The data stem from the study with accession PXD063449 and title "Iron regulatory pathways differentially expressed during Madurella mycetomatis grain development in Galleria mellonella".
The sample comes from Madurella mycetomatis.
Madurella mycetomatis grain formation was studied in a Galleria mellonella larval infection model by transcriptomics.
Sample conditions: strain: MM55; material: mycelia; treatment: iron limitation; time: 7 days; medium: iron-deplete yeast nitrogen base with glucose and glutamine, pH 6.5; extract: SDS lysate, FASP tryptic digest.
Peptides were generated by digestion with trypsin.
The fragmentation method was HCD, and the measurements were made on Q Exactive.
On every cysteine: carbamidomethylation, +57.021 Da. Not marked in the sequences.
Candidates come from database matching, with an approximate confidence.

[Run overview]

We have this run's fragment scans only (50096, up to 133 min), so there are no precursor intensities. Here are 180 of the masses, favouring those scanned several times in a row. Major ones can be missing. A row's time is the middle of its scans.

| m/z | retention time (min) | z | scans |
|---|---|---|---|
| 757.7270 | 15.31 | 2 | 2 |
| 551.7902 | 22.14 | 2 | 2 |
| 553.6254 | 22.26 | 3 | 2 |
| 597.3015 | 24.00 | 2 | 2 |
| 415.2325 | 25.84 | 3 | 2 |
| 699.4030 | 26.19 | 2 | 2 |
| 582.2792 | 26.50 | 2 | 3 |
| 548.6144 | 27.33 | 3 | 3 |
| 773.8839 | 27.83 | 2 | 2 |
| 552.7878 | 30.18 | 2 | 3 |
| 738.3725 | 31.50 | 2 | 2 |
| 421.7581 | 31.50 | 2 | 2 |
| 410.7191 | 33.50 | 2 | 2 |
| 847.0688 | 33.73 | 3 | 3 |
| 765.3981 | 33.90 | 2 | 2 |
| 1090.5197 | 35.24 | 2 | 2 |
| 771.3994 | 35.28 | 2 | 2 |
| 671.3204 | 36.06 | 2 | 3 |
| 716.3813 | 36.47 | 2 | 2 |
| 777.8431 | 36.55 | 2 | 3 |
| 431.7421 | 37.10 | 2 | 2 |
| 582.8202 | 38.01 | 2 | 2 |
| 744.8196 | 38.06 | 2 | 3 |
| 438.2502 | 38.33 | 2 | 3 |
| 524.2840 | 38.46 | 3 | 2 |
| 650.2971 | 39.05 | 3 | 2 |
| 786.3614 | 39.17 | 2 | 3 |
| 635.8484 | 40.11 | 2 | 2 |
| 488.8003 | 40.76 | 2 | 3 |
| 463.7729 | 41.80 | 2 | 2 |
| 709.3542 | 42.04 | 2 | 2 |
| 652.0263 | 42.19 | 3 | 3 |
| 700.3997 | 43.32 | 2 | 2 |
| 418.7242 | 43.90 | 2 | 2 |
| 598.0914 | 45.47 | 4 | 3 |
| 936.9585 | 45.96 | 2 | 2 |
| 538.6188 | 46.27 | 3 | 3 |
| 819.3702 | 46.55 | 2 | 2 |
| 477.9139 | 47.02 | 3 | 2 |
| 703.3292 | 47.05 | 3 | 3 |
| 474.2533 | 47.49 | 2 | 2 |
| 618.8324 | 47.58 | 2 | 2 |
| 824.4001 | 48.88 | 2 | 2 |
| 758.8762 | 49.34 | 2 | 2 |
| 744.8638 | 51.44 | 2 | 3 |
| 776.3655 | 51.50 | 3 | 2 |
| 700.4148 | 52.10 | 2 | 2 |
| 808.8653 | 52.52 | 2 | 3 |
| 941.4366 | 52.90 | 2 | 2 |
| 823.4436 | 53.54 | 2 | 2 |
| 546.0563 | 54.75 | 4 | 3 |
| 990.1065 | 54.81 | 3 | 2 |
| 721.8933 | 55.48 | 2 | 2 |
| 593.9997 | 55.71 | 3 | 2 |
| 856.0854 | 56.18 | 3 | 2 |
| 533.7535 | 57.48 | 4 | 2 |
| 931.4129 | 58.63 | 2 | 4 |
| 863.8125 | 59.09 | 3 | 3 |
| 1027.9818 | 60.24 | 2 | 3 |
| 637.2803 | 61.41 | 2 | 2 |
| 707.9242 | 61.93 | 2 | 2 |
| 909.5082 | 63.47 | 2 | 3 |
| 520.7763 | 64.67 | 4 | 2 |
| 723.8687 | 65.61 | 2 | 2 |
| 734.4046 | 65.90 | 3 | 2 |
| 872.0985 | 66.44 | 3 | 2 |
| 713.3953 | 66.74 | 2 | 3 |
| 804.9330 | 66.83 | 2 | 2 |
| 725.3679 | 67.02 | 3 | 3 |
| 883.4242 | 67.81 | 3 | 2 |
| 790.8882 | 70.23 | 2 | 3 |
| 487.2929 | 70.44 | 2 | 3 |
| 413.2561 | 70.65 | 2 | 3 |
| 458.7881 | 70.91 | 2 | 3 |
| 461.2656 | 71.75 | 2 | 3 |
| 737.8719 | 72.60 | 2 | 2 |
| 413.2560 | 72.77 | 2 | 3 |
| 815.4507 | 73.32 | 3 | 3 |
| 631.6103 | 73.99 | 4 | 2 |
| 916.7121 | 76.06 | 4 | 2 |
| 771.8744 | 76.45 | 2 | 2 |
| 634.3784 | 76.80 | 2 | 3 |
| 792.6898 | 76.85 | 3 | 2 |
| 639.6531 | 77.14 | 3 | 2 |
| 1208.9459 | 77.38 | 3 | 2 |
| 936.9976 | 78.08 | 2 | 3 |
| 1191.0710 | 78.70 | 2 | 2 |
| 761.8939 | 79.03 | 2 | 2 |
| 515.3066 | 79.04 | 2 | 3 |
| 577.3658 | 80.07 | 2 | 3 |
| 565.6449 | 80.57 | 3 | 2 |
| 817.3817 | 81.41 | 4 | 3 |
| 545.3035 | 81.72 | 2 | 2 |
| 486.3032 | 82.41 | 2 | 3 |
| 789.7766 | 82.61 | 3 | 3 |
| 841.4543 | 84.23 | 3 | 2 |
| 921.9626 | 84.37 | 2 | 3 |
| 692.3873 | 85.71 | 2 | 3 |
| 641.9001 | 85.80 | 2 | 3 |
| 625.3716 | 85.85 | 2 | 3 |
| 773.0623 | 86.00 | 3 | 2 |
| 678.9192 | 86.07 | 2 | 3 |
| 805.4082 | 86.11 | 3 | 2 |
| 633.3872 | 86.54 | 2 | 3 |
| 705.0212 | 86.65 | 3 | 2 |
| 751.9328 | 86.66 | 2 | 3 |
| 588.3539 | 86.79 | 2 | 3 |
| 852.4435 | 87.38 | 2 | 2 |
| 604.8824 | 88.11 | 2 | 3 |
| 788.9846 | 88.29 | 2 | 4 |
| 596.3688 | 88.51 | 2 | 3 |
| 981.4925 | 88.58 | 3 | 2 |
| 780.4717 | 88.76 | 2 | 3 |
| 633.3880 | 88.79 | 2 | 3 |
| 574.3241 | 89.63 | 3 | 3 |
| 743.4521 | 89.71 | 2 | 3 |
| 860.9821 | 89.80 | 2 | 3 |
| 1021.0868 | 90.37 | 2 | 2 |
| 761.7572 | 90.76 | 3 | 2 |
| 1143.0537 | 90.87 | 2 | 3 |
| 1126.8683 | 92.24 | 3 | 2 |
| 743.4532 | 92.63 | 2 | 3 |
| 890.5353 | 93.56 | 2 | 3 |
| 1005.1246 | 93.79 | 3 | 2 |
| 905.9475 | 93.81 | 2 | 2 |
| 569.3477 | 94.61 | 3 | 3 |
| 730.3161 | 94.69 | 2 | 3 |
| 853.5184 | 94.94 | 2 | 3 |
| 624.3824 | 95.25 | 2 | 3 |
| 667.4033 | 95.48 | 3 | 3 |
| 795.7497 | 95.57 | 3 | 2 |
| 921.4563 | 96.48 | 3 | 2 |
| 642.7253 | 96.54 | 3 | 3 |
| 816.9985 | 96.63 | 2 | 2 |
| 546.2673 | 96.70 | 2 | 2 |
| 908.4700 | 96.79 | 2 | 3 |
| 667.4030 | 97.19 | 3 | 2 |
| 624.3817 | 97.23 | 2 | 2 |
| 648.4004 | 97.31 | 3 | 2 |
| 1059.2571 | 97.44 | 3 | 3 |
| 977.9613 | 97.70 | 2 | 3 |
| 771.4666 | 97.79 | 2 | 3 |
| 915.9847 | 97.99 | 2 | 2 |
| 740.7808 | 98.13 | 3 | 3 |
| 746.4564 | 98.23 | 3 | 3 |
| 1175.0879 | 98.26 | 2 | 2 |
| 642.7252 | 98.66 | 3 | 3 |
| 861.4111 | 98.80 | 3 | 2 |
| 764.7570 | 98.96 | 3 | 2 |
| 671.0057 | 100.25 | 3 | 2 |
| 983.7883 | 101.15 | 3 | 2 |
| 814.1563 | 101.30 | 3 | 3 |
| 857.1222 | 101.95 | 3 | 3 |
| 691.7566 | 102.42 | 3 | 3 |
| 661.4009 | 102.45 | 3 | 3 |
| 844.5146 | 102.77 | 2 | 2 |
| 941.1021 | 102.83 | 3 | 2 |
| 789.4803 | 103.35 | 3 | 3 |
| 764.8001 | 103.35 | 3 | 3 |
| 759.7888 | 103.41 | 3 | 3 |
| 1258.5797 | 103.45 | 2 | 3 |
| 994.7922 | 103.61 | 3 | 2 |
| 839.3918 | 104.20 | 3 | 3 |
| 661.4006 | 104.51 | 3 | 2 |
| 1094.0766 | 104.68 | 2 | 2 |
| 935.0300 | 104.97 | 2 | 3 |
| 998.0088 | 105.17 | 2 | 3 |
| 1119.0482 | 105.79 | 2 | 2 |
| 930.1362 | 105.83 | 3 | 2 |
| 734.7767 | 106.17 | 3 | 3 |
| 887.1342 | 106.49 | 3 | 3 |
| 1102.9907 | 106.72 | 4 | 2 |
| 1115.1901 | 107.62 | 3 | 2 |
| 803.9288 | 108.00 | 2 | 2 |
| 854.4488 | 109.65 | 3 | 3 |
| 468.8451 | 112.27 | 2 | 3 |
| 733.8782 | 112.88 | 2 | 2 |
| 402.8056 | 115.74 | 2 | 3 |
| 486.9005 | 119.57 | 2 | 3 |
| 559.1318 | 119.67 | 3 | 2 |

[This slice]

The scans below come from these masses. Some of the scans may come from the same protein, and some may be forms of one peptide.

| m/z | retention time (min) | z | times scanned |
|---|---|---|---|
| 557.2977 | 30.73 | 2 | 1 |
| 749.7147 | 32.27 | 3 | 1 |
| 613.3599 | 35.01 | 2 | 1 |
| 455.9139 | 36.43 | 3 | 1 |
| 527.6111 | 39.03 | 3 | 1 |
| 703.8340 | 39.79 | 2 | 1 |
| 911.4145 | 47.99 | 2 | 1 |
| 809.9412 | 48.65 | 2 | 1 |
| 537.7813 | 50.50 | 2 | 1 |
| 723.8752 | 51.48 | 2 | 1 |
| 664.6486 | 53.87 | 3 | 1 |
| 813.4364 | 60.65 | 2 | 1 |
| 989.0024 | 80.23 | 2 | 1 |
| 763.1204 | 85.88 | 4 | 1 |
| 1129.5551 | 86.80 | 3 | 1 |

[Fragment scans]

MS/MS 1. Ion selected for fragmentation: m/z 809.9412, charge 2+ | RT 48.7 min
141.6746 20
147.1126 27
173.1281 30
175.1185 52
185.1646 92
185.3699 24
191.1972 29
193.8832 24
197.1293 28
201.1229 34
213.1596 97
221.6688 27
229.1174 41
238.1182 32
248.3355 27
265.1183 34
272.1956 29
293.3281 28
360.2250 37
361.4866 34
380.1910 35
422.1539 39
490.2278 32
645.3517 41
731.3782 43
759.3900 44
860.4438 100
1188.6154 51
Best hit: VIFATGGITNGEQALK
Certainty: 0.90
Other candidates: none close
From: Dihydroorotate dehydrogenase (Quinone), mitochondrial (MMYC01_203801, A0A175W7T6)
Fragment assignments:
141.6746 20 ?
147.1126 27 y(1)
173.1281 30 ?
175.1185 52 ?
185.1646 92 a(2)
185.3699 24 ?
191.1972 29 ?
193.8832 24 ?
197.1293 28 ?
201.1229 34 ?
213.1596 97 b(2)
221.6688 27 ?
229.1174 41 ?
238.1182 32 ?
248.3355 27 ?
265.1183 34 ?
272.1956 29 ?
293.3281 28 ?
360.2250 37 b(3)
361.4866 34 ?
380.1910 35 ?
422.1539 39 ?
490.2278 32 ?
645.3517 41 y(6)
731.3782 43 ?
759.3900 44 y(7)
860.4438 100 y(8)
1188.6154 51 y(12)

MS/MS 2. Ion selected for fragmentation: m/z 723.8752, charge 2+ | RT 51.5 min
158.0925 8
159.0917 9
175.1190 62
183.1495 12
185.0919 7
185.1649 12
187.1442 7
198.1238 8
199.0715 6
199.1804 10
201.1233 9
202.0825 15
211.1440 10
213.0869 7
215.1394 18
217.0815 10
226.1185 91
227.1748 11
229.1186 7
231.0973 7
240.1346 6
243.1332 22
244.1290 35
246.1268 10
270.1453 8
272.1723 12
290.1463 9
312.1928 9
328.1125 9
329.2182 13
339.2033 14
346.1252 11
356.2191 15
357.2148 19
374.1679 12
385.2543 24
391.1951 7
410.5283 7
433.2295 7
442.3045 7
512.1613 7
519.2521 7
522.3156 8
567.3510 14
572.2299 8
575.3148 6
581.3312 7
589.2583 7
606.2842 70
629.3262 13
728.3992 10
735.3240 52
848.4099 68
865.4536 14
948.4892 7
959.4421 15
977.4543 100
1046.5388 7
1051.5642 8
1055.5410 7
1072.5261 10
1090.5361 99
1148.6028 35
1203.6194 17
Best hit: GSVILELESQTDR
Certainty: 0.99
Other candidates: none close
From: Leukotriene A-4 hydrolase (MMYC01_209733, A0A175VQV2)
Fragment assignments:
158.0925 8 y(1)-NH3
159.0917 9 ?
175.1190 62 y(1)
183.1495 12 ?
185.0919 7 ?
185.1649 12 ?
187.1442 7 ?
198.1238 8 ?
199.0715 6 int. ES-H2O
199.1804 10 int. IL-CO
201.1233 9 ?
202.0825 15 ?
211.1440 10 ?
213.0869 7 ?
215.1394 18 int. LE-CO
217.0815 10 int. ES
226.1185 91 b(3)-H2O
227.1748 11 int. IL
229.1186 7 ?
231.0973 7 ?
240.1346 6 ?
243.1332 22 int. LE
244.1290 35 b(3)
246.1268 10 ?
270.1453 8 ?
272.1723 12 ?
290.1463 9 y(2)
312.1928 9 ?
328.1125 9 ?
329.2182 13 a(4)
339.2033 14 b(4)-H2O
346.1252 11 ?
356.2191 15 int. ILE
357.2148 19 b(4)
374.1679 12 y(3)-NH3
385.2543 24 ?
391.1951 7 y(3)
410.5283 7 ?
433.2295 7 ?
442.3045 7 ?
512.1613 7 ?
519.2521 7 y(4)
522.3156 8 ?
567.3510 14 ?
572.2299 8 ?
575.3148 6 ?
581.3312 7 b(6)-H2O
589.2583 7 y(5)-NH3
606.2842 70 y(5)
629.3262 13 ?
728.3992 10 ?
735.3240 52 y(6)
848.4099 68 y(7)
865.4536 14 ?
948.4892 7 ?
959.4421 15 y(8)-H2O
977.4543 100 y(8)
1046.5388 7 ?
1051.5642 8 ?
1055.5410 7 ?
1072.5261 10 y(9)-H2O
1090.5361 99 y(9)
1148.6028 35 ?
1203.6194 17 y(10)
Another precursor seems to contribute: SNTEDLSCLPSVHVEDIPR, charge 3, m/z 723.35; its peaks: b(2) 202.0825, y(2) 272.1723, y(3) 385.2543, y(5) 629.3262, y(7) 865.4536, y(10) 1148.6028

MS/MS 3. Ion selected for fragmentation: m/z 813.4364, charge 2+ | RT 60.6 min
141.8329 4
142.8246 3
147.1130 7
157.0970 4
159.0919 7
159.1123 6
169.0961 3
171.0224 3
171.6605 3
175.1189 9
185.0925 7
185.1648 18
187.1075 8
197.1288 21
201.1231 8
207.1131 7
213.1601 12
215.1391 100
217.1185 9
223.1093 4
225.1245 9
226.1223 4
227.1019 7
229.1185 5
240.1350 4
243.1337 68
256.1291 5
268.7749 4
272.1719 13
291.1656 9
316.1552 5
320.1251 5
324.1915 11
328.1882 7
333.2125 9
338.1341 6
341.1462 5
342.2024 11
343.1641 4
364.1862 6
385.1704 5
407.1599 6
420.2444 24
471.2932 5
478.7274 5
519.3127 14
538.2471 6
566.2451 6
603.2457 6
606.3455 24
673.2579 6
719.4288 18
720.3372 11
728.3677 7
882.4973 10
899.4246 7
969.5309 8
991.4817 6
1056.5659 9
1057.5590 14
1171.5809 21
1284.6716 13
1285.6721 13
Best hit: EIVLDSSYLSVSSVK
Certainty: 0.99
Other candidates: none close
From: Leukotriene A-4 hydrolase (MMYC01_209733, A0A175VQV2)
Fragment assignments:
141.8329 4 ?
142.8246 3 ?
147.1130 7 y(1)
157.0970 4 ?
159.0919 7 ?
159.1123 6 int. SV-CO
169.0961 3 int. SV-H2O
171.0224 3 ?
171.6605 3 ?
175.1189 9 ?
185.0925 7 ?
185.1648 18 int. IV-CO
187.1075 8 int. SV
197.1288 21 ?
201.1231 8 int. LS
207.1131 7 ?
213.1601 12 int. IV
215.1391 100 a(2)
217.1185 9 ?
223.1093 4 ?
225.1245 9 b(2)-H2O
226.1223 4 ?
227.1019 7 ?
229.1185 5 int. LD
240.1350 4 ?
243.1337 68 b(2)
256.1291 5 ?
268.7749 4 ?
272.1719 13 ?
291.1656 9 ?
316.1552 5 ?
320.1251 5 int. SSY-H2O
324.1915 11 b(3)-H2O
328.1882 7 int. VLD
333.2125 9 y(3)
338.1341 6 int. SSY
341.1462 5 ?
342.2024 11 b(3)
343.1641 4 ?
364.1862 6 int. SYL
385.1704 5 ?
407.1599 6 ?
420.2444 24 y(4)
471.2932 5 ?
478.7274 5 ?
519.3127 14 y(5)
538.2471 6 ?
566.2451 6 ?
603.2457 6 ?
606.3455 24 y(6)
673.2579 6 ?
719.4288 18 y(7)
720.3372 11 ?
728.3677 7 ?
882.4973 10 y(8)
899.4246 7 ?
969.5309 8 y(9)
991.4817 6 ?
1056.5659 9 y(10)
1057.5590 14 ?
1171.5809 21 y(11)
1284.6716 13 y(12)
1285.6721 13 y(12) M+1

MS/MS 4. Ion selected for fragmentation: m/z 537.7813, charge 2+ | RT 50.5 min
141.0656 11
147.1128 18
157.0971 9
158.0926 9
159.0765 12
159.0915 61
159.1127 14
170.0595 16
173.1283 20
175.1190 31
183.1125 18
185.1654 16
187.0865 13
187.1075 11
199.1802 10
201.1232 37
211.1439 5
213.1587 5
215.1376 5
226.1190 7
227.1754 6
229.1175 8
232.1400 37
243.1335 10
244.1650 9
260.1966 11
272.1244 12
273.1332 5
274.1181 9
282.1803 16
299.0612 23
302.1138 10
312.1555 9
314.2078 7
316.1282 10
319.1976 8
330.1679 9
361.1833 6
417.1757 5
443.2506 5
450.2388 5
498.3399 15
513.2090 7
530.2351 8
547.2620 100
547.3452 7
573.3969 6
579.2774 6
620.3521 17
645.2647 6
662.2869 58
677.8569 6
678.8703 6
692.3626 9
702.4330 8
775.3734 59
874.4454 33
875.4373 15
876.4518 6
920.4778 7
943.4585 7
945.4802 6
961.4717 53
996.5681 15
Best hit: ISVIDWEGR
Certainty: 0.99
Other candidates: none close
From: Leukotriene A-4 hydrolase (MMYC01_209733, A0A175VQV2)
Fragment assignments:
141.0656 11 ?
147.1128 18 ?
157.0971 9 ?
158.0926 9 y(1)-NH3
159.0765 12 ?
159.0915 61 imm(W)
159.1127 14 int. SV-CO
170.0595 16 ?
173.1283 20 a(2)
175.1190 31 y(1)
183.1125 18 b(2)-H2O
185.1654 16 int. VI-CO
187.0865 13 ?
187.1075 11 int. SV
199.1802 10 ?
201.1232 37 b(2)
211.1439 5 ?
213.1587 5 int. VI
215.1376 5 ?
226.1190 7 ?
227.1754 6 ?
229.1175 8 int. ID
232.1400 37 y(2)
243.1335 10 ?
244.1650 9 ?
260.1966 11 ?
272.1244 12 ?
273.1332 5 ?
274.1181 9 int. DW-CO
282.1803 16 b(3)-H2O
299.0612 23 ?
302.1138 10 int. DW
312.1555 9 ?
314.2078 7 ?
316.1282 10 int. WE
319.1976 8 ?
330.1679 9 ?
361.1833 6 y(3)
417.1757 5 ?
443.2506 5 ?
450.2388 5 ?
498.3399 15 ?
513.2090 7 ?
530.2351 8 y(4)-NH3
547.2620 100 y(4)
547.3452 7 ?
573.3969 6 ?
579.2774 6 ?
620.3521 17 ?
645.2647 6 y(5)-NH3
662.2869 58 y(5)
677.8569 6 ?
678.8703 6 ?
692.3626 9 ?
702.4330 8 ?
775.3734 59 y(6)
874.4454 33 y(7)
875.4373 15 ?
876.4518 6 ?
920.4778 7 ?
943.4585 7 y(8)-H2O
945.4802 6 ?
961.4717 53 y(8)
996.5681 15 ?

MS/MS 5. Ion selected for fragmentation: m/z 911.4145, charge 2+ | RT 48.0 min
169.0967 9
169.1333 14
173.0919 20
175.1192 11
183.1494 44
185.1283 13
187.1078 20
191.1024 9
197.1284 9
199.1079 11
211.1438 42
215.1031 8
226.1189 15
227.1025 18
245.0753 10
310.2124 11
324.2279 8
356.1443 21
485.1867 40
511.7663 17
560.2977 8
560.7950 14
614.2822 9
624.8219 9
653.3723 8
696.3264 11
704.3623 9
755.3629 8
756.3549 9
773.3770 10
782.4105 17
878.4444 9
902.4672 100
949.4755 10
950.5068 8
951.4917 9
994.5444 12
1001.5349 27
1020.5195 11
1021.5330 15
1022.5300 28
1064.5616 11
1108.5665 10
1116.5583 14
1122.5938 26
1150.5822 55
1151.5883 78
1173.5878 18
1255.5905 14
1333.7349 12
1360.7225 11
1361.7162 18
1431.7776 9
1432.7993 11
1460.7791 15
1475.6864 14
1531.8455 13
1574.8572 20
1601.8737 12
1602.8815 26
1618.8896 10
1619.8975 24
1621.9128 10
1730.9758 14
Best hit: DVMGGGMGDVPTGSLQSGR picked at isotope +1
Certainty: 0.90
Other candidates: none close
From: Dihydroorotate dehydrogenase (Quinone), mitochondrial (MMYC01_203801, A0A175W7T6)
Fragment assignments:
169.0967 9 ?
169.1333 14 ?
173.0919 20 ?
175.1192 11 y(1)
183.1494 44 ?
185.1283 13 ?
187.1078 20 a(2)
191.1024 9 ?
197.1284 9 ?
199.1079 11 ?
211.1438 42 ?
215.1031 8 b(2)
226.1189 15 ?
227.1025 18 ?
245.0753 10 ?
310.2124 11 ?
324.2279 8 ?
356.1443 21 ?
485.1867 40 ?
511.7663 17 ?
560.2977 8 ?
560.7950 14 ?
614.2822 9 ?
624.8219 9 ?
653.3723 8 ?
696.3264 11 ?
704.3623 9 y(7)
755.3629 8 ?
756.3549 9 ?
773.3770 10 ?
782.4105 17 ?
878.4444 9 ?
902.4672 100 y(9)
949.4755 10 ?
950.5068 8 ?
951.4917 9 ?
994.5444 12 ?
1001.5349 27 y(10)
1020.5195 11 ?
1021.5330 15 ?
1022.5300 28 ?
1064.5616 11 ?
1108.5665 10 ?
1116.5583 14 y(11)
1122.5938 26 ?
1150.5822 55 ?
1151.5883 78 ?
1173.5878 18 y(12)
1255.5905 14 ?
1333.7349 12 ?
1360.7225 11 ?
1361.7162 18 ?
1431.7776 9 ?
1432.7993 11 ?
1460.7791 15 ?
1475.6864 14 y(16)
1531.8455 13 ?
1574.8572 20 ?
1601.8737 12 ?
1602.8815 26 ?
1618.8896 10 ?
1619.8975 24 ?
1621.9128 10 ?
1730.9758 14 ?

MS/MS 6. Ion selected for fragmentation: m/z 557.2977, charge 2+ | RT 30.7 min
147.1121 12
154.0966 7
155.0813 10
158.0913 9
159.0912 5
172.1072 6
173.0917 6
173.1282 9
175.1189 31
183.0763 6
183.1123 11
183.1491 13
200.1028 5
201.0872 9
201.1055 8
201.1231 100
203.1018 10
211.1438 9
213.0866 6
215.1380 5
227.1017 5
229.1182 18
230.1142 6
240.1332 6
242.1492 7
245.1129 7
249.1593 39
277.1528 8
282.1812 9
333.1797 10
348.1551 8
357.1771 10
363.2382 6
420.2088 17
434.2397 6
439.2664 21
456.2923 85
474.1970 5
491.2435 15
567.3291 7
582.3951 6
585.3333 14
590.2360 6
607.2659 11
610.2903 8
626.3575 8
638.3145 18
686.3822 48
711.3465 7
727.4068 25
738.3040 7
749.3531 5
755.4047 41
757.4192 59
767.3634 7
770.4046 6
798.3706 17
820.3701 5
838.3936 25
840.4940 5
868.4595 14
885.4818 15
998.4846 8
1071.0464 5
Best hit: DLQATEPLAR
Certainty: 0.99
Other candidates: none close
From: Dihydroorotate dehydrogenase (Quinone), mitochondrial (MMYC01_203801, A0A175W7T6)
Fragment assignments:
147.1121 12 ?
154.0966 7 ?
155.0813 10 int. AT-H2O
158.0913 9 y(1)-NH3
159.0912 5 ?
172.1072 6 int. QA-CO
173.0917 6 int. AT
173.1282 9 ?
175.1189 31 y(1)
183.0763 6 ?
183.1123 11 ?
183.1491 13 int. PL-CO
200.1028 5 int. QA
201.0872 9 ?
201.1055 8 ?
201.1231 100 a(2)
203.1018 10 ?
211.1438 9 int. PL
213.0866 6 ?
215.1380 5 ?
227.1017 5 int. EP
229.1182 18 b(2)
230.1142 6 ?
240.1332 6 ?
242.1492 7 int. LQ
245.1129 7 ?
249.1593 39 ?
277.1528 8 ?
282.1812 9 int. PLA
333.1797 10 ?
348.1551 8 ?
357.1771 10 b(3)
363.2382 6 ?
420.2088 17 ?
434.2397 6 y(8)-H2O++
439.2664 21 y(4)-NH3
456.2923 85 y(4)
474.1970 5 ?
491.2435 15 ?
567.3291 7 y(5)-H2O
582.3951 6 ?
585.3333 14 y(5)
590.2360 6 ?
607.2659 11 ?
610.2903 8 ?
626.3575 8 ?
638.3145 18 ?
686.3822 48 y(6)
711.3465 7 ?
727.4068 25 ?
738.3040 7 ?
749.3531 5 ?
755.4047 41 ?
757.4192 59 y(7)
767.3634 7 ?
770.4046 6 ?
798.3706 17 ?
820.3701 5 ?
838.3936 25 ?
840.4940 5 ?
868.4595 14 y(8)-NH3
885.4818 15 y(8)
998.4846 8 ?
1071.0464 5 ?

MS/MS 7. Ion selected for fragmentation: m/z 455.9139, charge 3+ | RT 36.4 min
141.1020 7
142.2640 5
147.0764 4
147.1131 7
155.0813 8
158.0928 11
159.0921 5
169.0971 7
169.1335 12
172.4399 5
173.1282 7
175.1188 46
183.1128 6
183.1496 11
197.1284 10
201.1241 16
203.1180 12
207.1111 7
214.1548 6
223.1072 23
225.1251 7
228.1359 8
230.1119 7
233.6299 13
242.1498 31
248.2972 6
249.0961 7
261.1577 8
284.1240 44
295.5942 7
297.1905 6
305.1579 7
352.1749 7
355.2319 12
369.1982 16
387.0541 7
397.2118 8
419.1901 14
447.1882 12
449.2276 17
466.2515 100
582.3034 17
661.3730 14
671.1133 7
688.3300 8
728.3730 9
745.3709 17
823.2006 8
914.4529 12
Best hit: IQLPADYVPGHR
Certainty: 0.99
Other candidates: none close
From: Oxidoreductase TDA3 (MMYC01_208535, A0A175W0Y2)
Fragment assignments:
141.1020 7 int. PA-CO
142.2640 5 ?
147.0764 4 ?
147.1131 7 ?
155.0813 8 int. PG
158.0928 11 y(1)-NH3
159.0921 5 ?
169.0971 7 int. PA
169.1335 12 int. VP-CO
172.4399 5 ?
173.1282 7 ?
175.1188 46 y(1)
183.1128 6 ?
183.1496 11 ?
197.1284 10 int. VP
201.1241 16 ?
203.1180 12 ?
207.1111 7 ?
214.1548 6 a(2)
223.1072 23 ?
225.1251 7 b(2)-NH3
228.1359 8 ?
230.1119 7 ?
233.6299 13 y(4)++
242.1498 31 b(2)
248.2972 6 ?
249.0961 7 ?
261.1577 8 ?
284.1240 44 int. PAD
295.5942 7 ?
297.1905 6 ?
305.1579 7 ?
352.1749 7 y(3)-NH3
355.2319 12 b(3)
369.1982 16 y(3)
387.0541 7 ?
397.2118 8 ?
419.1901 14 ?
447.1882 12 int. PADY
449.2276 17 y(4)-NH3
466.2515 100 y(4)
582.3034 17 ?
661.3730 14 ?
671.1133 7 ?
688.3300 8 ?
728.3730 9 y(6)
745.3709 17 ?
823.2006 8 ?
914.4529 12 y(8)

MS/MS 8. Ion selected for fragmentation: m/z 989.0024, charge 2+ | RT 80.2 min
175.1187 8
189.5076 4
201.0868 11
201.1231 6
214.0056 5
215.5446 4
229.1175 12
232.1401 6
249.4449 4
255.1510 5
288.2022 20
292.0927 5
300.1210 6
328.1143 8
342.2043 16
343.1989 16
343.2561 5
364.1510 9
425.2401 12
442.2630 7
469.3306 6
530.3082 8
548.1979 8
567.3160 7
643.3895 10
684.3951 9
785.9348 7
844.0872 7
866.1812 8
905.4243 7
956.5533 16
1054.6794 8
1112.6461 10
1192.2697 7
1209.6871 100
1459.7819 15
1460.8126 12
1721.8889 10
Best hit: AEDTTSYPGVAELLAQVGR
Certainty: 0.99
Other candidates: none close
From: Leukotriene A-4 hydrolase (MMYC01_209733, A0A175VQV2)
Fragment assignments:
175.1187 8 y(1)
189.5076 4 ?
201.0868 11 b(2)
201.1231 6 ?
214.0056 5 ?
215.5446 4 ?
229.1175 12 ?
232.1401 6 y(2)
249.4449 4 ?
255.1510 5 ?
288.2022 20 ?
292.0927 5 ?
300.1210 6 ?
328.1143 8 ?
342.2043 16 ?
343.1989 16 ?
343.2561 5 ?
364.1510 9 ?
425.2401 12 ?
442.2630 7 ?
469.3306 6 ?
530.3082 8 y(5)
548.1979 8 ?
567.3160 7 int. PGVAEL
643.3895 10 y(6)
684.3951 9 ?
785.9348 7 ?
844.0872 7 ?
866.1812 8 ?
905.4243 7 ?
956.5533 16 y(9)
1054.6794 8 ?
1112.6461 10 y(11)
1192.2697 7 ?
1209.6871 100 y(12)
1459.7819 15 y(14)
1460.8126 12 ?
1721.8889 10 ?

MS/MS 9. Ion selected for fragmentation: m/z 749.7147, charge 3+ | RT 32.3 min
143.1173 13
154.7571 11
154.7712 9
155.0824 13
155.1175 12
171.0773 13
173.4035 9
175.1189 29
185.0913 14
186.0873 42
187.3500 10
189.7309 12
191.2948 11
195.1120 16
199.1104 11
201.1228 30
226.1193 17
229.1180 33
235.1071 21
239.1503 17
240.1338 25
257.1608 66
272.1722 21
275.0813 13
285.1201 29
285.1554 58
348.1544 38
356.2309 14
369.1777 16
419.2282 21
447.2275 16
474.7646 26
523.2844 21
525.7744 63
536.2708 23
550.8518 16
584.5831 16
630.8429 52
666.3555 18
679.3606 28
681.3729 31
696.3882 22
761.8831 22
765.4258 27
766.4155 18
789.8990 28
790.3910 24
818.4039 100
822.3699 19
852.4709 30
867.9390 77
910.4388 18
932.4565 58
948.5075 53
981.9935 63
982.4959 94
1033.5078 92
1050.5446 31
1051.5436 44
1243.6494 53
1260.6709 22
Best hit: GAGVVEVGGCTPLPQEGNPRPR
Certainty: 0.99
Other candidates: none close
From: Dihydroorotate dehydrogenase (Quinone), mitochondrial (MMYC01_203801, A0A175W7T6)
Fragment assignments:
143.1173 13 ?
154.7571 11 ?
154.7712 9 ?
155.0824 13 ?
155.1175 12 ?
171.0773 13 ?
173.4035 9 ?
175.1189 29 y(1)
185.0913 14 ?
186.0873 42 b(3)
187.3500 10 ?
189.7309 12 ?
191.2948 11 ?
195.1120 16 ?
199.1104 11 ?
201.1228 30 int. VE-CO
226.1193 17 int. PQ
229.1180 33 int. VE
235.1071 21 ?
239.1503 17 ?
240.1338 25 ?
257.1608 66 a(4)
272.1722 21 y(2)
275.0813 13 int. GGC
285.1201 29 ?
285.1554 58 b(4)
348.1544 38 ?
356.2309 14 ?
369.1777 16 ?
419.2282 21 ?
447.2275 16 ?
474.7646 26 ?
523.2844 21 ?
525.7744 63 y(9)++
536.2708 23 ?
550.8518 16 ?
584.5831 16 ?
630.8429 52 y(11)++
666.3555 18 ?
679.3606 28 y(6)-NH3
681.3729 31 y(12)++
696.3882 22 y(6)
761.8831 22 ?
765.4258 27 ?
766.4155 18 ?
789.8990 28 y(14)++
790.3910 24 ?
818.4039 100 y(15)++
822.3699 19 ?
852.4709 30 ?
867.9390 77 y(16)++
910.4388 18 ?
932.4565 58 y(17)++
948.5075 53 ?
981.9935 63 y(18)++
982.4959 94 y(18)++ M+1
1033.5078 92 y(9)-NH3
1050.5446 31 y(9)
1051.5436 44 ?
1243.6494 53 y(11)-NH3
1260.6709 22 y(11)

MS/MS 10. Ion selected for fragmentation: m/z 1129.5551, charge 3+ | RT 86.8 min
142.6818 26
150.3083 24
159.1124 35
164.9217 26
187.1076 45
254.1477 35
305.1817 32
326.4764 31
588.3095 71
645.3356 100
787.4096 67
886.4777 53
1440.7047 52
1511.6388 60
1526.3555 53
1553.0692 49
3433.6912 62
Best hit: SVEYEDRETGETNIIYSVTDVVVAAGPWTGK picked at isotope +1
Certainty: 0.60
Other candidates: none close
From: Oxidoreductase TDA3 (MMYC01_208535, A0A175W0Y2), if the peptide is right
Fragment assignments:
142.6818 26 ?
150.3083 24 ?
159.1124 35 a(2)
164.9217 26 ?
187.1076 45 b(2)
254.1477 35 ?
305.1817 32 y(3)
326.4764 31 ?
588.3095 71 y(5)
645.3356 100 y(6)
787.4096 67 y(8)
886.4777 53 y(9)
1440.7047 52 ?
1511.6388 60 ?
1526.3555 53 ?
1553.0692 49 ?
3433.6912 62 ?

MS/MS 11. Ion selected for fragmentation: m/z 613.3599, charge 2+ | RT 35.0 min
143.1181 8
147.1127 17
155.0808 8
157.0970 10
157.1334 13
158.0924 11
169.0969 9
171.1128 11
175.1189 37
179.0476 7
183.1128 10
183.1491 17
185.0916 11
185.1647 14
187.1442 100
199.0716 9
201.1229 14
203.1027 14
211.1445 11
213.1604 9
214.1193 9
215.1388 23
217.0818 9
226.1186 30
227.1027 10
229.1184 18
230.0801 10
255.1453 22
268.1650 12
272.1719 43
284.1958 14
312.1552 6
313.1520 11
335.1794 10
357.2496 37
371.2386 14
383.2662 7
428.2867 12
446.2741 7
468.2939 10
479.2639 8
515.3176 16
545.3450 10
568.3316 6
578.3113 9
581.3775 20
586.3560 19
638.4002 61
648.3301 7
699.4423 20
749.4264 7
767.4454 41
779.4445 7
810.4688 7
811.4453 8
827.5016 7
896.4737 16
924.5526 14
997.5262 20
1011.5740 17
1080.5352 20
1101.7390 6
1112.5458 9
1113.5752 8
Best hit: TISPQLASAPIK
Certainty: 0.99
Other candidates: none close
From: Oxidoreductase TDA3 (MMYC01_208535, A0A175W0Y2)
Fragment assignments:
143.1181 8 ?
147.1127 17 y(1)
155.0808 8 ?
157.0970 10 ?
157.1334 13 ?
158.0924 11 ?
169.0969 9 ?
171.1128 11 ?
175.1189 37 ?
179.0476 7 ?
183.1128 10 ?
183.1491 17 ?
185.0916 11 ?
185.1647 14 ?
187.1442 100 a(2)
199.0716 9 ?
201.1229 14 ?
203.1027 14 ?
211.1445 11 ?
213.1604 9 ?
214.1193 9 ?
215.1388 23 b(2)
217.0818 9 ?
226.1186 30 ?
227.1027 10 ?
229.1184 18 ?
230.0801 10 ?
255.1453 22 ?
268.1650 12 ?
272.1719 43 ?
284.1958 14 ?
312.1552 6 ?
313.1520 11 int. SPQ
335.1794 10 ?
357.2496 37 y(3)
371.2386 14 ?
383.2662 7 ?
428.2867 12 y(4)
446.2741 7 ?
468.2939 10 ?
479.2639 8 ?
515.3176 16 y(5)
545.3450 10 ?
568.3316 6 ?
578.3113 9 ?
581.3775 20 ?
586.3560 19 y(6)
638.4002 61 ?
648.3301 7 ?
699.4423 20 y(7)
749.4264 7 ?
767.4454 41 ?
779.4445 7 ?
810.4688 7 y(8)-NH3
811.4453 8 ?
827.5016 7 y(8)
896.4737 16 ?
924.5526 14 y(9)
997.5262 20 ?
1011.5740 17 y(10)
1080.5352 20 ?
1101.7390 6 ?
1112.5458 9 ?
1113.5752 8 ?

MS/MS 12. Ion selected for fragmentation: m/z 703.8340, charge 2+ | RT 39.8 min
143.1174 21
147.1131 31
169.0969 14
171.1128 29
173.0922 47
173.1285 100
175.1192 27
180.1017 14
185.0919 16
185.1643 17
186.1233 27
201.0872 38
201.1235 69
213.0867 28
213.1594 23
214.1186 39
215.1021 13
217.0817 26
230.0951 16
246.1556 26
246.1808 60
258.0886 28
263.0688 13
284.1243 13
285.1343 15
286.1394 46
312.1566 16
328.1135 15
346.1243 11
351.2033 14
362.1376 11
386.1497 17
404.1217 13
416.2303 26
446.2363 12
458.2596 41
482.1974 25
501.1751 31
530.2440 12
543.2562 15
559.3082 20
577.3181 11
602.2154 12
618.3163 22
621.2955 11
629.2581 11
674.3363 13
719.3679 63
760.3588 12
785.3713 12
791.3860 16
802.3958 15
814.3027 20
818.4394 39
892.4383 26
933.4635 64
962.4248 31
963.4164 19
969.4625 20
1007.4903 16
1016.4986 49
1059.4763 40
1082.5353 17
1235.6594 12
Best hit: SIFPCQDTPDVK
Certainty: 0.99
Other candidates: none close
From: Leukotriene A-4 hydrolase (MMYC01_209733, A0A175VQV2)
Fragment assignments:
143.1174 21 ?
147.1131 31 y(1)
169.0969 14 ?
171.1128 29 ?
173.0922 47 ?
173.1285 100 a(2)
175.1192 27 ?
180.1017 14 ?
185.0919 16 ?
185.1643 17 ?
186.1233 27 ?
201.0872 38 ?
201.1235 69 b(2)
213.0867 28 ?
213.1594 23 ?
214.1186 39 ?
215.1021 13 ?
217.0817 26 ?
230.0951 16 ?
246.1556 26 ?
246.1808 60 y(2)
258.0886 28 ?
263.0688 13 ?
284.1243 13 ?
285.1343 15 ?
286.1394 46 ?
312.1566 16 int. PDV
328.1135 15 ?
346.1243 11 ?
351.2033 14 ?
362.1376 11 ?
386.1497 17 int. PCQ
404.1217 13 int. CQD
416.2303 26 ?
446.2363 12 ?
458.2596 41 y(4)
482.1974 25 ?
501.1751 31 int. PCQD
530.2440 12 y(9)++
543.2562 15 ?
559.3082 20 y(5)
577.3181 11 ?
602.2154 12 ?
618.3163 22 ?
621.2955 11 ?
629.2581 11 ?
674.3363 13 y(6)
719.3679 63 ?
760.3588 12 ?
785.3713 12 y(7)-NH3
791.3860 16 ?
802.3958 15 y(7)
814.3027 20 ?
818.4394 39 ?
892.4383 26 ?
933.4635 64 ?
962.4248 31 y(8)
963.4164 19 ?
969.4625 20 ?
1007.4903 16 ?
1016.4986 49 ?
1059.4763 40 y(9)
1082.5353 17 ?
1235.6594 12 ?

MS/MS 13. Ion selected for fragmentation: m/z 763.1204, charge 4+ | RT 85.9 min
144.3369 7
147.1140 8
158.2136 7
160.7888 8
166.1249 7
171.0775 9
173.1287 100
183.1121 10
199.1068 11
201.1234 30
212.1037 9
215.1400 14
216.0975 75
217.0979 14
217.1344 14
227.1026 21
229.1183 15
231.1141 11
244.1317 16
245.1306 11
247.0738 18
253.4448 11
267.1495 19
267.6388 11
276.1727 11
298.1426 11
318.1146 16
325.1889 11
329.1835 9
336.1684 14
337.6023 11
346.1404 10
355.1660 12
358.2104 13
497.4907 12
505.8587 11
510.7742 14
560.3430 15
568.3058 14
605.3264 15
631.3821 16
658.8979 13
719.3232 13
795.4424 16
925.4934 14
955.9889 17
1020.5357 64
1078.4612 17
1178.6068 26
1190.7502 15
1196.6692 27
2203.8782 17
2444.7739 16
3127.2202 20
Best hit: SLDSYEFKDTFLEFFSAPEYAGLKDK picked at isotope +2
Certainty: 0.60
Other candidates: none close
From: Leukotriene A-4 hydrolase (MMYC01_209733, A0A175VQV2), if the peptide is right
Fragment assignments:
144.3369 7 ?
147.1140 8 y(1)
158.2136 7 ?
160.7888 8 ?
166.1249 7 ?
171.0775 9 ?
173.1287 100 a(2)
183.1121 10 b(2)-H2O
199.1068 11 ?
201.1234 30 b(2)
212.1037 9 ?
215.1400 14 ?
216.0975 75 ?
217.0979 14 ?
217.1344 14 ?
227.1026 21 ?
229.1183 15 ?
231.1141 11 ?
244.1317 16 y(2)-H2O
245.1306 11 ?
247.0738 18 ?
253.4448 11 ?
267.1495 19 ?
267.6388 11 ?
276.1727 11 ?
298.1426 11 b(3)-H2O
318.1146 16 ?
325.1889 11 ?
329.1835 9 ?
336.1684 14 ?
337.6023 11 ?
346.1404 10 ?
355.1660 12 ?
358.2104 13 ?
497.4907 12 ?
505.8587 11 ?
510.7742 14 y(9)++
560.3430 15 y(5)
568.3058 14 ?
605.3264 15 ?
631.3821 16 y(6)
658.8979 13 ?
719.3232 13 ?
795.4424 16 ?
925.4934 14 ?
955.9889 17 ?
1020.5357 64 y(9)
1078.4612 17 ?
1178.6068 26 y(11)
1190.7502 15 ?
1196.6692 27 ?
2203.8782 17 ?
2444.7739 16 ?
3127.2202 20 ?

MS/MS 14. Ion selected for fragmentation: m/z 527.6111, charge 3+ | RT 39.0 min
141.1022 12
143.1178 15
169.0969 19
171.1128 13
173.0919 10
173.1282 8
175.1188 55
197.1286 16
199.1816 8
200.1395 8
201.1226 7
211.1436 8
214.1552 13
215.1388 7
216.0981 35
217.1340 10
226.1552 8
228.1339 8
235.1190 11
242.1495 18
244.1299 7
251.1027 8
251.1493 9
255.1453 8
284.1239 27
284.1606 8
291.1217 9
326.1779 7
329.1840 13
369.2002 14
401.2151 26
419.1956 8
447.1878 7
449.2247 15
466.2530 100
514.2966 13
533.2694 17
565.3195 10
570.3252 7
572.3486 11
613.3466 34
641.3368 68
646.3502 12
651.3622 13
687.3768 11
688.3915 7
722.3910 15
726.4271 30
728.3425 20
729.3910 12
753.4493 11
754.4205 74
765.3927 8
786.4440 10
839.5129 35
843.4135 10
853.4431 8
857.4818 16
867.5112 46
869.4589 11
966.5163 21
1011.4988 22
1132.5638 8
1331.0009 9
Relative to scan 7, the neutral mass is about 215.09 Da heavier. Shared peaks include that scan's y(1), y(3) and y(4). Shifted by that mass: scan 7's b(3) to 570.3252 (b(5) here).
Best hit: TNIQLPADYVPGHR
Certainty: 0.99
Other candidates: none close
From: Oxidoreductase TDA3 (MMYC01_208535, A0A175W0Y2)
Fragment assignments:
141.1022 12 ?
143.1178 15 ?
169.0969 19 ?
171.1128 13 ?
173.0919 10 ?
173.1282 8 ?
175.1188 55 y(1)
197.1286 16 ?
199.1816 8 ?
200.1395 8 ?
201.1226 7 ?
211.1436 8 ?
214.1552 13 ?
215.1388 7 ?
216.0981 35 b(2)
217.1340 10 ?
226.1552 8 ?
228.1339 8 ?
235.1190 11 ?
242.1495 18 ?
244.1299 7 ?
251.1027 8 ?
251.1493 9 ?
255.1453 8 ?
284.1239 27 int. PAD
284.1606 8 ?
291.1217 9 ?
326.1779 7 ?
329.1840 13 b(3)
369.2002 14 y(3)
401.2151 26 ?
419.1956 8 ?
447.1878 7 int. PADY
449.2247 15 y(4)-NH3
466.2530 100 y(4)
514.2966 13 ?
533.2694 17 ?
565.3195 10 y(5)
570.3252 7 b(5)
572.3486 11 ?
613.3466 34 ?
641.3368 68 ?
646.3502 12 ?
651.3622 13 ?
687.3768 11 ?
688.3915 7 ?
722.3910 15 ?
726.4271 30 ?
728.3425 20 ?
729.3910 12 ?
753.4493 11 ?
754.4205 74 ?
765.3927 8 ?
786.4440 10 ?
839.5129 35 ?
843.4135 10 y(7)
853.4431 8 b(8)
857.4818 16 ?
867.5112 46 ?
869.4589 11 ?
966.5163 21 ?
1011.4988 22 y(9)
1132.5638 8 ?
1331.0009 9 ?

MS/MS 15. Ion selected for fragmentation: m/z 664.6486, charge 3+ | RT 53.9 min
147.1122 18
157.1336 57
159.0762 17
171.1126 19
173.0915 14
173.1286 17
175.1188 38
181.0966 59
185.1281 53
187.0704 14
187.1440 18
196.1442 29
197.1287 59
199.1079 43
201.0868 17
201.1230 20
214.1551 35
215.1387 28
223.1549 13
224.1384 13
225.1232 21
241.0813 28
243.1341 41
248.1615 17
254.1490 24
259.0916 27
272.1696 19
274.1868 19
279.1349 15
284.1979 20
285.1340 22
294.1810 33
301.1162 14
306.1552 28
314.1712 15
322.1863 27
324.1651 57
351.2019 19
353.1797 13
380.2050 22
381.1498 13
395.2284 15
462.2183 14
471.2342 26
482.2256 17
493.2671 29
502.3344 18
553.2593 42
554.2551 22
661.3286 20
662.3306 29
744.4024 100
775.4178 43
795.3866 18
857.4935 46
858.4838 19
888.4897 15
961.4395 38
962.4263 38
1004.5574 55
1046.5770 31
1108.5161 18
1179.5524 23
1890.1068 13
Best hit: QLEEAIEAFGENHEFTK
Certainty: 0.90
Other candidates: none close
From: Leukotriene A-4 hydrolase (MMYC01_209733, A0A175VQV2)
Fragment assignments:
147.1122 18 y(1)
157.1336 57 ?
159.0762 17 ?
171.1126 19 ?
173.0915 14 ?
173.1286 17 ?
175.1188 38 ?
181.0966 59 ?
185.1281 53 ?
187.0704 14 ?
187.1440 18 ?
196.1442 29 ?
197.1287 59 ?
199.1079 43 ?
201.0868 17 ?
201.1230 20 ?
214.1551 35 a(2)
215.1387 28 ?
223.1549 13 ?
224.1384 13 b(2)-H2O
225.1232 21 b(2)-NH3
241.0813 28 ?
243.1341 41 ?
248.1615 17 y(2)
254.1490 24 ?
259.0916 27 ?
272.1696 19 ?
274.1868 19 ?
279.1349 15 ?
284.1979 20 ?
285.1340 22 ?
294.1810 33 ?
301.1162 14 ?
306.1552 28 ?
314.1712 15 ?
322.1863 27 ?
324.1651 57 ?
351.2019 19 ?
353.1797 13 b(3)-H2O
380.2050 22 ?
381.1498 13 ?
395.2284 15 y(3)
462.2183 14 ?
471.2342 26 ?
482.2256 17 b(4)-H2O
493.2671 29 ?
502.3344 18 ?
553.2593 42 b(5)-H2O
554.2551 22 b(5)-NH3
661.3286 20 y(5)
662.3306 29 ?
744.4024 100 ?
775.4178 43 ?
795.3866 18 b(7)-H2O
857.4935 46 ?
858.4838 19 ?
888.4897 15 ?
961.4395 38 y(8)
962.4263 38 ?
1004.5574 55 ?
1046.5770 31 ?
1108.5161 18 y(9)
1179.5524 23 y(10)
1890.1068 13 ?

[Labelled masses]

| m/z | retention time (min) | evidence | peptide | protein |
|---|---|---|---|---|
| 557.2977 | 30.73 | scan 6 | DLQATEPLAR | Dihydroorotate dehydrogenase (Quinone), mitochondrial (A0A175W7T6) |
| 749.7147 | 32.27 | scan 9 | GAGVVEVGGCTPLPQEGNPRPR | Dihydroorotate dehydrogenase (Quinone), mitochondrial (A0A175W7T6) |
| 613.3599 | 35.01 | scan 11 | TISPQLASAPIK | Oxidoreductase TDA3 (A0A175W0Y2) |
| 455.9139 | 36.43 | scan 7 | IQLPADYVPGHR | Oxidoreductase TDA3 (A0A175W0Y2) |
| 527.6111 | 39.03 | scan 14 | TNIQLPADYVPGHR | Oxidoreductase TDA3 (A0A175W0Y2) |
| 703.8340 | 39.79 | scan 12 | SIFPCQDTPDVK | Leukotriene A-4 hydrolase (A0A175VQV2) |
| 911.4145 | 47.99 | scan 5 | DVMGGGMGDVPTGSLQSGR picked at isotope +1 | Dihydroorotate dehydrogenase (Quinone), mitochondrial (A0A175W7T6) |
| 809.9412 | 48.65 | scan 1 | VIFATGGITNGEQALK | Dihydroorotate dehydrogenase (Quinone), mitochondrial (A0A175W7T6) |
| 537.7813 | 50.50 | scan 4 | ISVIDWEGR | Leukotriene A-4 hydrolase (A0A175VQV2) |
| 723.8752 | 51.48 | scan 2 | GSVILELESQTDR | Leukotriene A-4 hydrolase (A0A175VQV2) |
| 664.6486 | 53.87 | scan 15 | QLEEAIEAFGENHEFTK | Leukotriene A-4 hydrolase (A0A175VQV2) |
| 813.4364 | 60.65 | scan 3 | EIVLDSSYLSVSSVK | Leukotriene A-4 hydrolase (A0A175VQV2) |
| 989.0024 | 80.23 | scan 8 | AEDTTSYPGVAELLAQVGR | Leukotriene A-4 hydrolase (A0A175VQV2) |
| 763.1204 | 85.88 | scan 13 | SLDSYEFKDTFLEFFSAPEYAGLKDK picked at isotope +2 (uncertain) | Leukotriene A-4 hydrolase (A0A175VQV2), if the peptide is right |
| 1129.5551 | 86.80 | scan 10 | SVEYEDRETGETNIIYSVTDVVVAAGPWTGK picked at isotope +1 (uncertain) | Oxidoreductase TDA3 (A0A175W0Y2), if the peptide is right |

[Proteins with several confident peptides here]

- Scans 1, 5, 6 and 9: 4 peptides of Dihydroorotate dehydrogenase (Quinone), mitochondrial (MMYC01_203801, A0A175W7T6). These scans cover residues 165-186, 231-249, 301-310 and 431-446 of its 485 residues.
- Scans 2, 3, 4, 8, 12 and 15: 6 peptides of Leukotriene A-4 hydrolase (MMYC01_209733, A0A175VQV2). These scans cover residues 36-48, 52-66, 143-154, 348-364, 443-451 and 545-563 of its 613 residues. Scan 13 may belong here too.
- Scans 7, 11 and 14: 3 peptides of Oxidoreductase TDA3 (MMYC01_208535, A0A175W0Y2). These scans cover residues 288-301 and 361-372 of its 449 residues. Scan 10 may belong here too.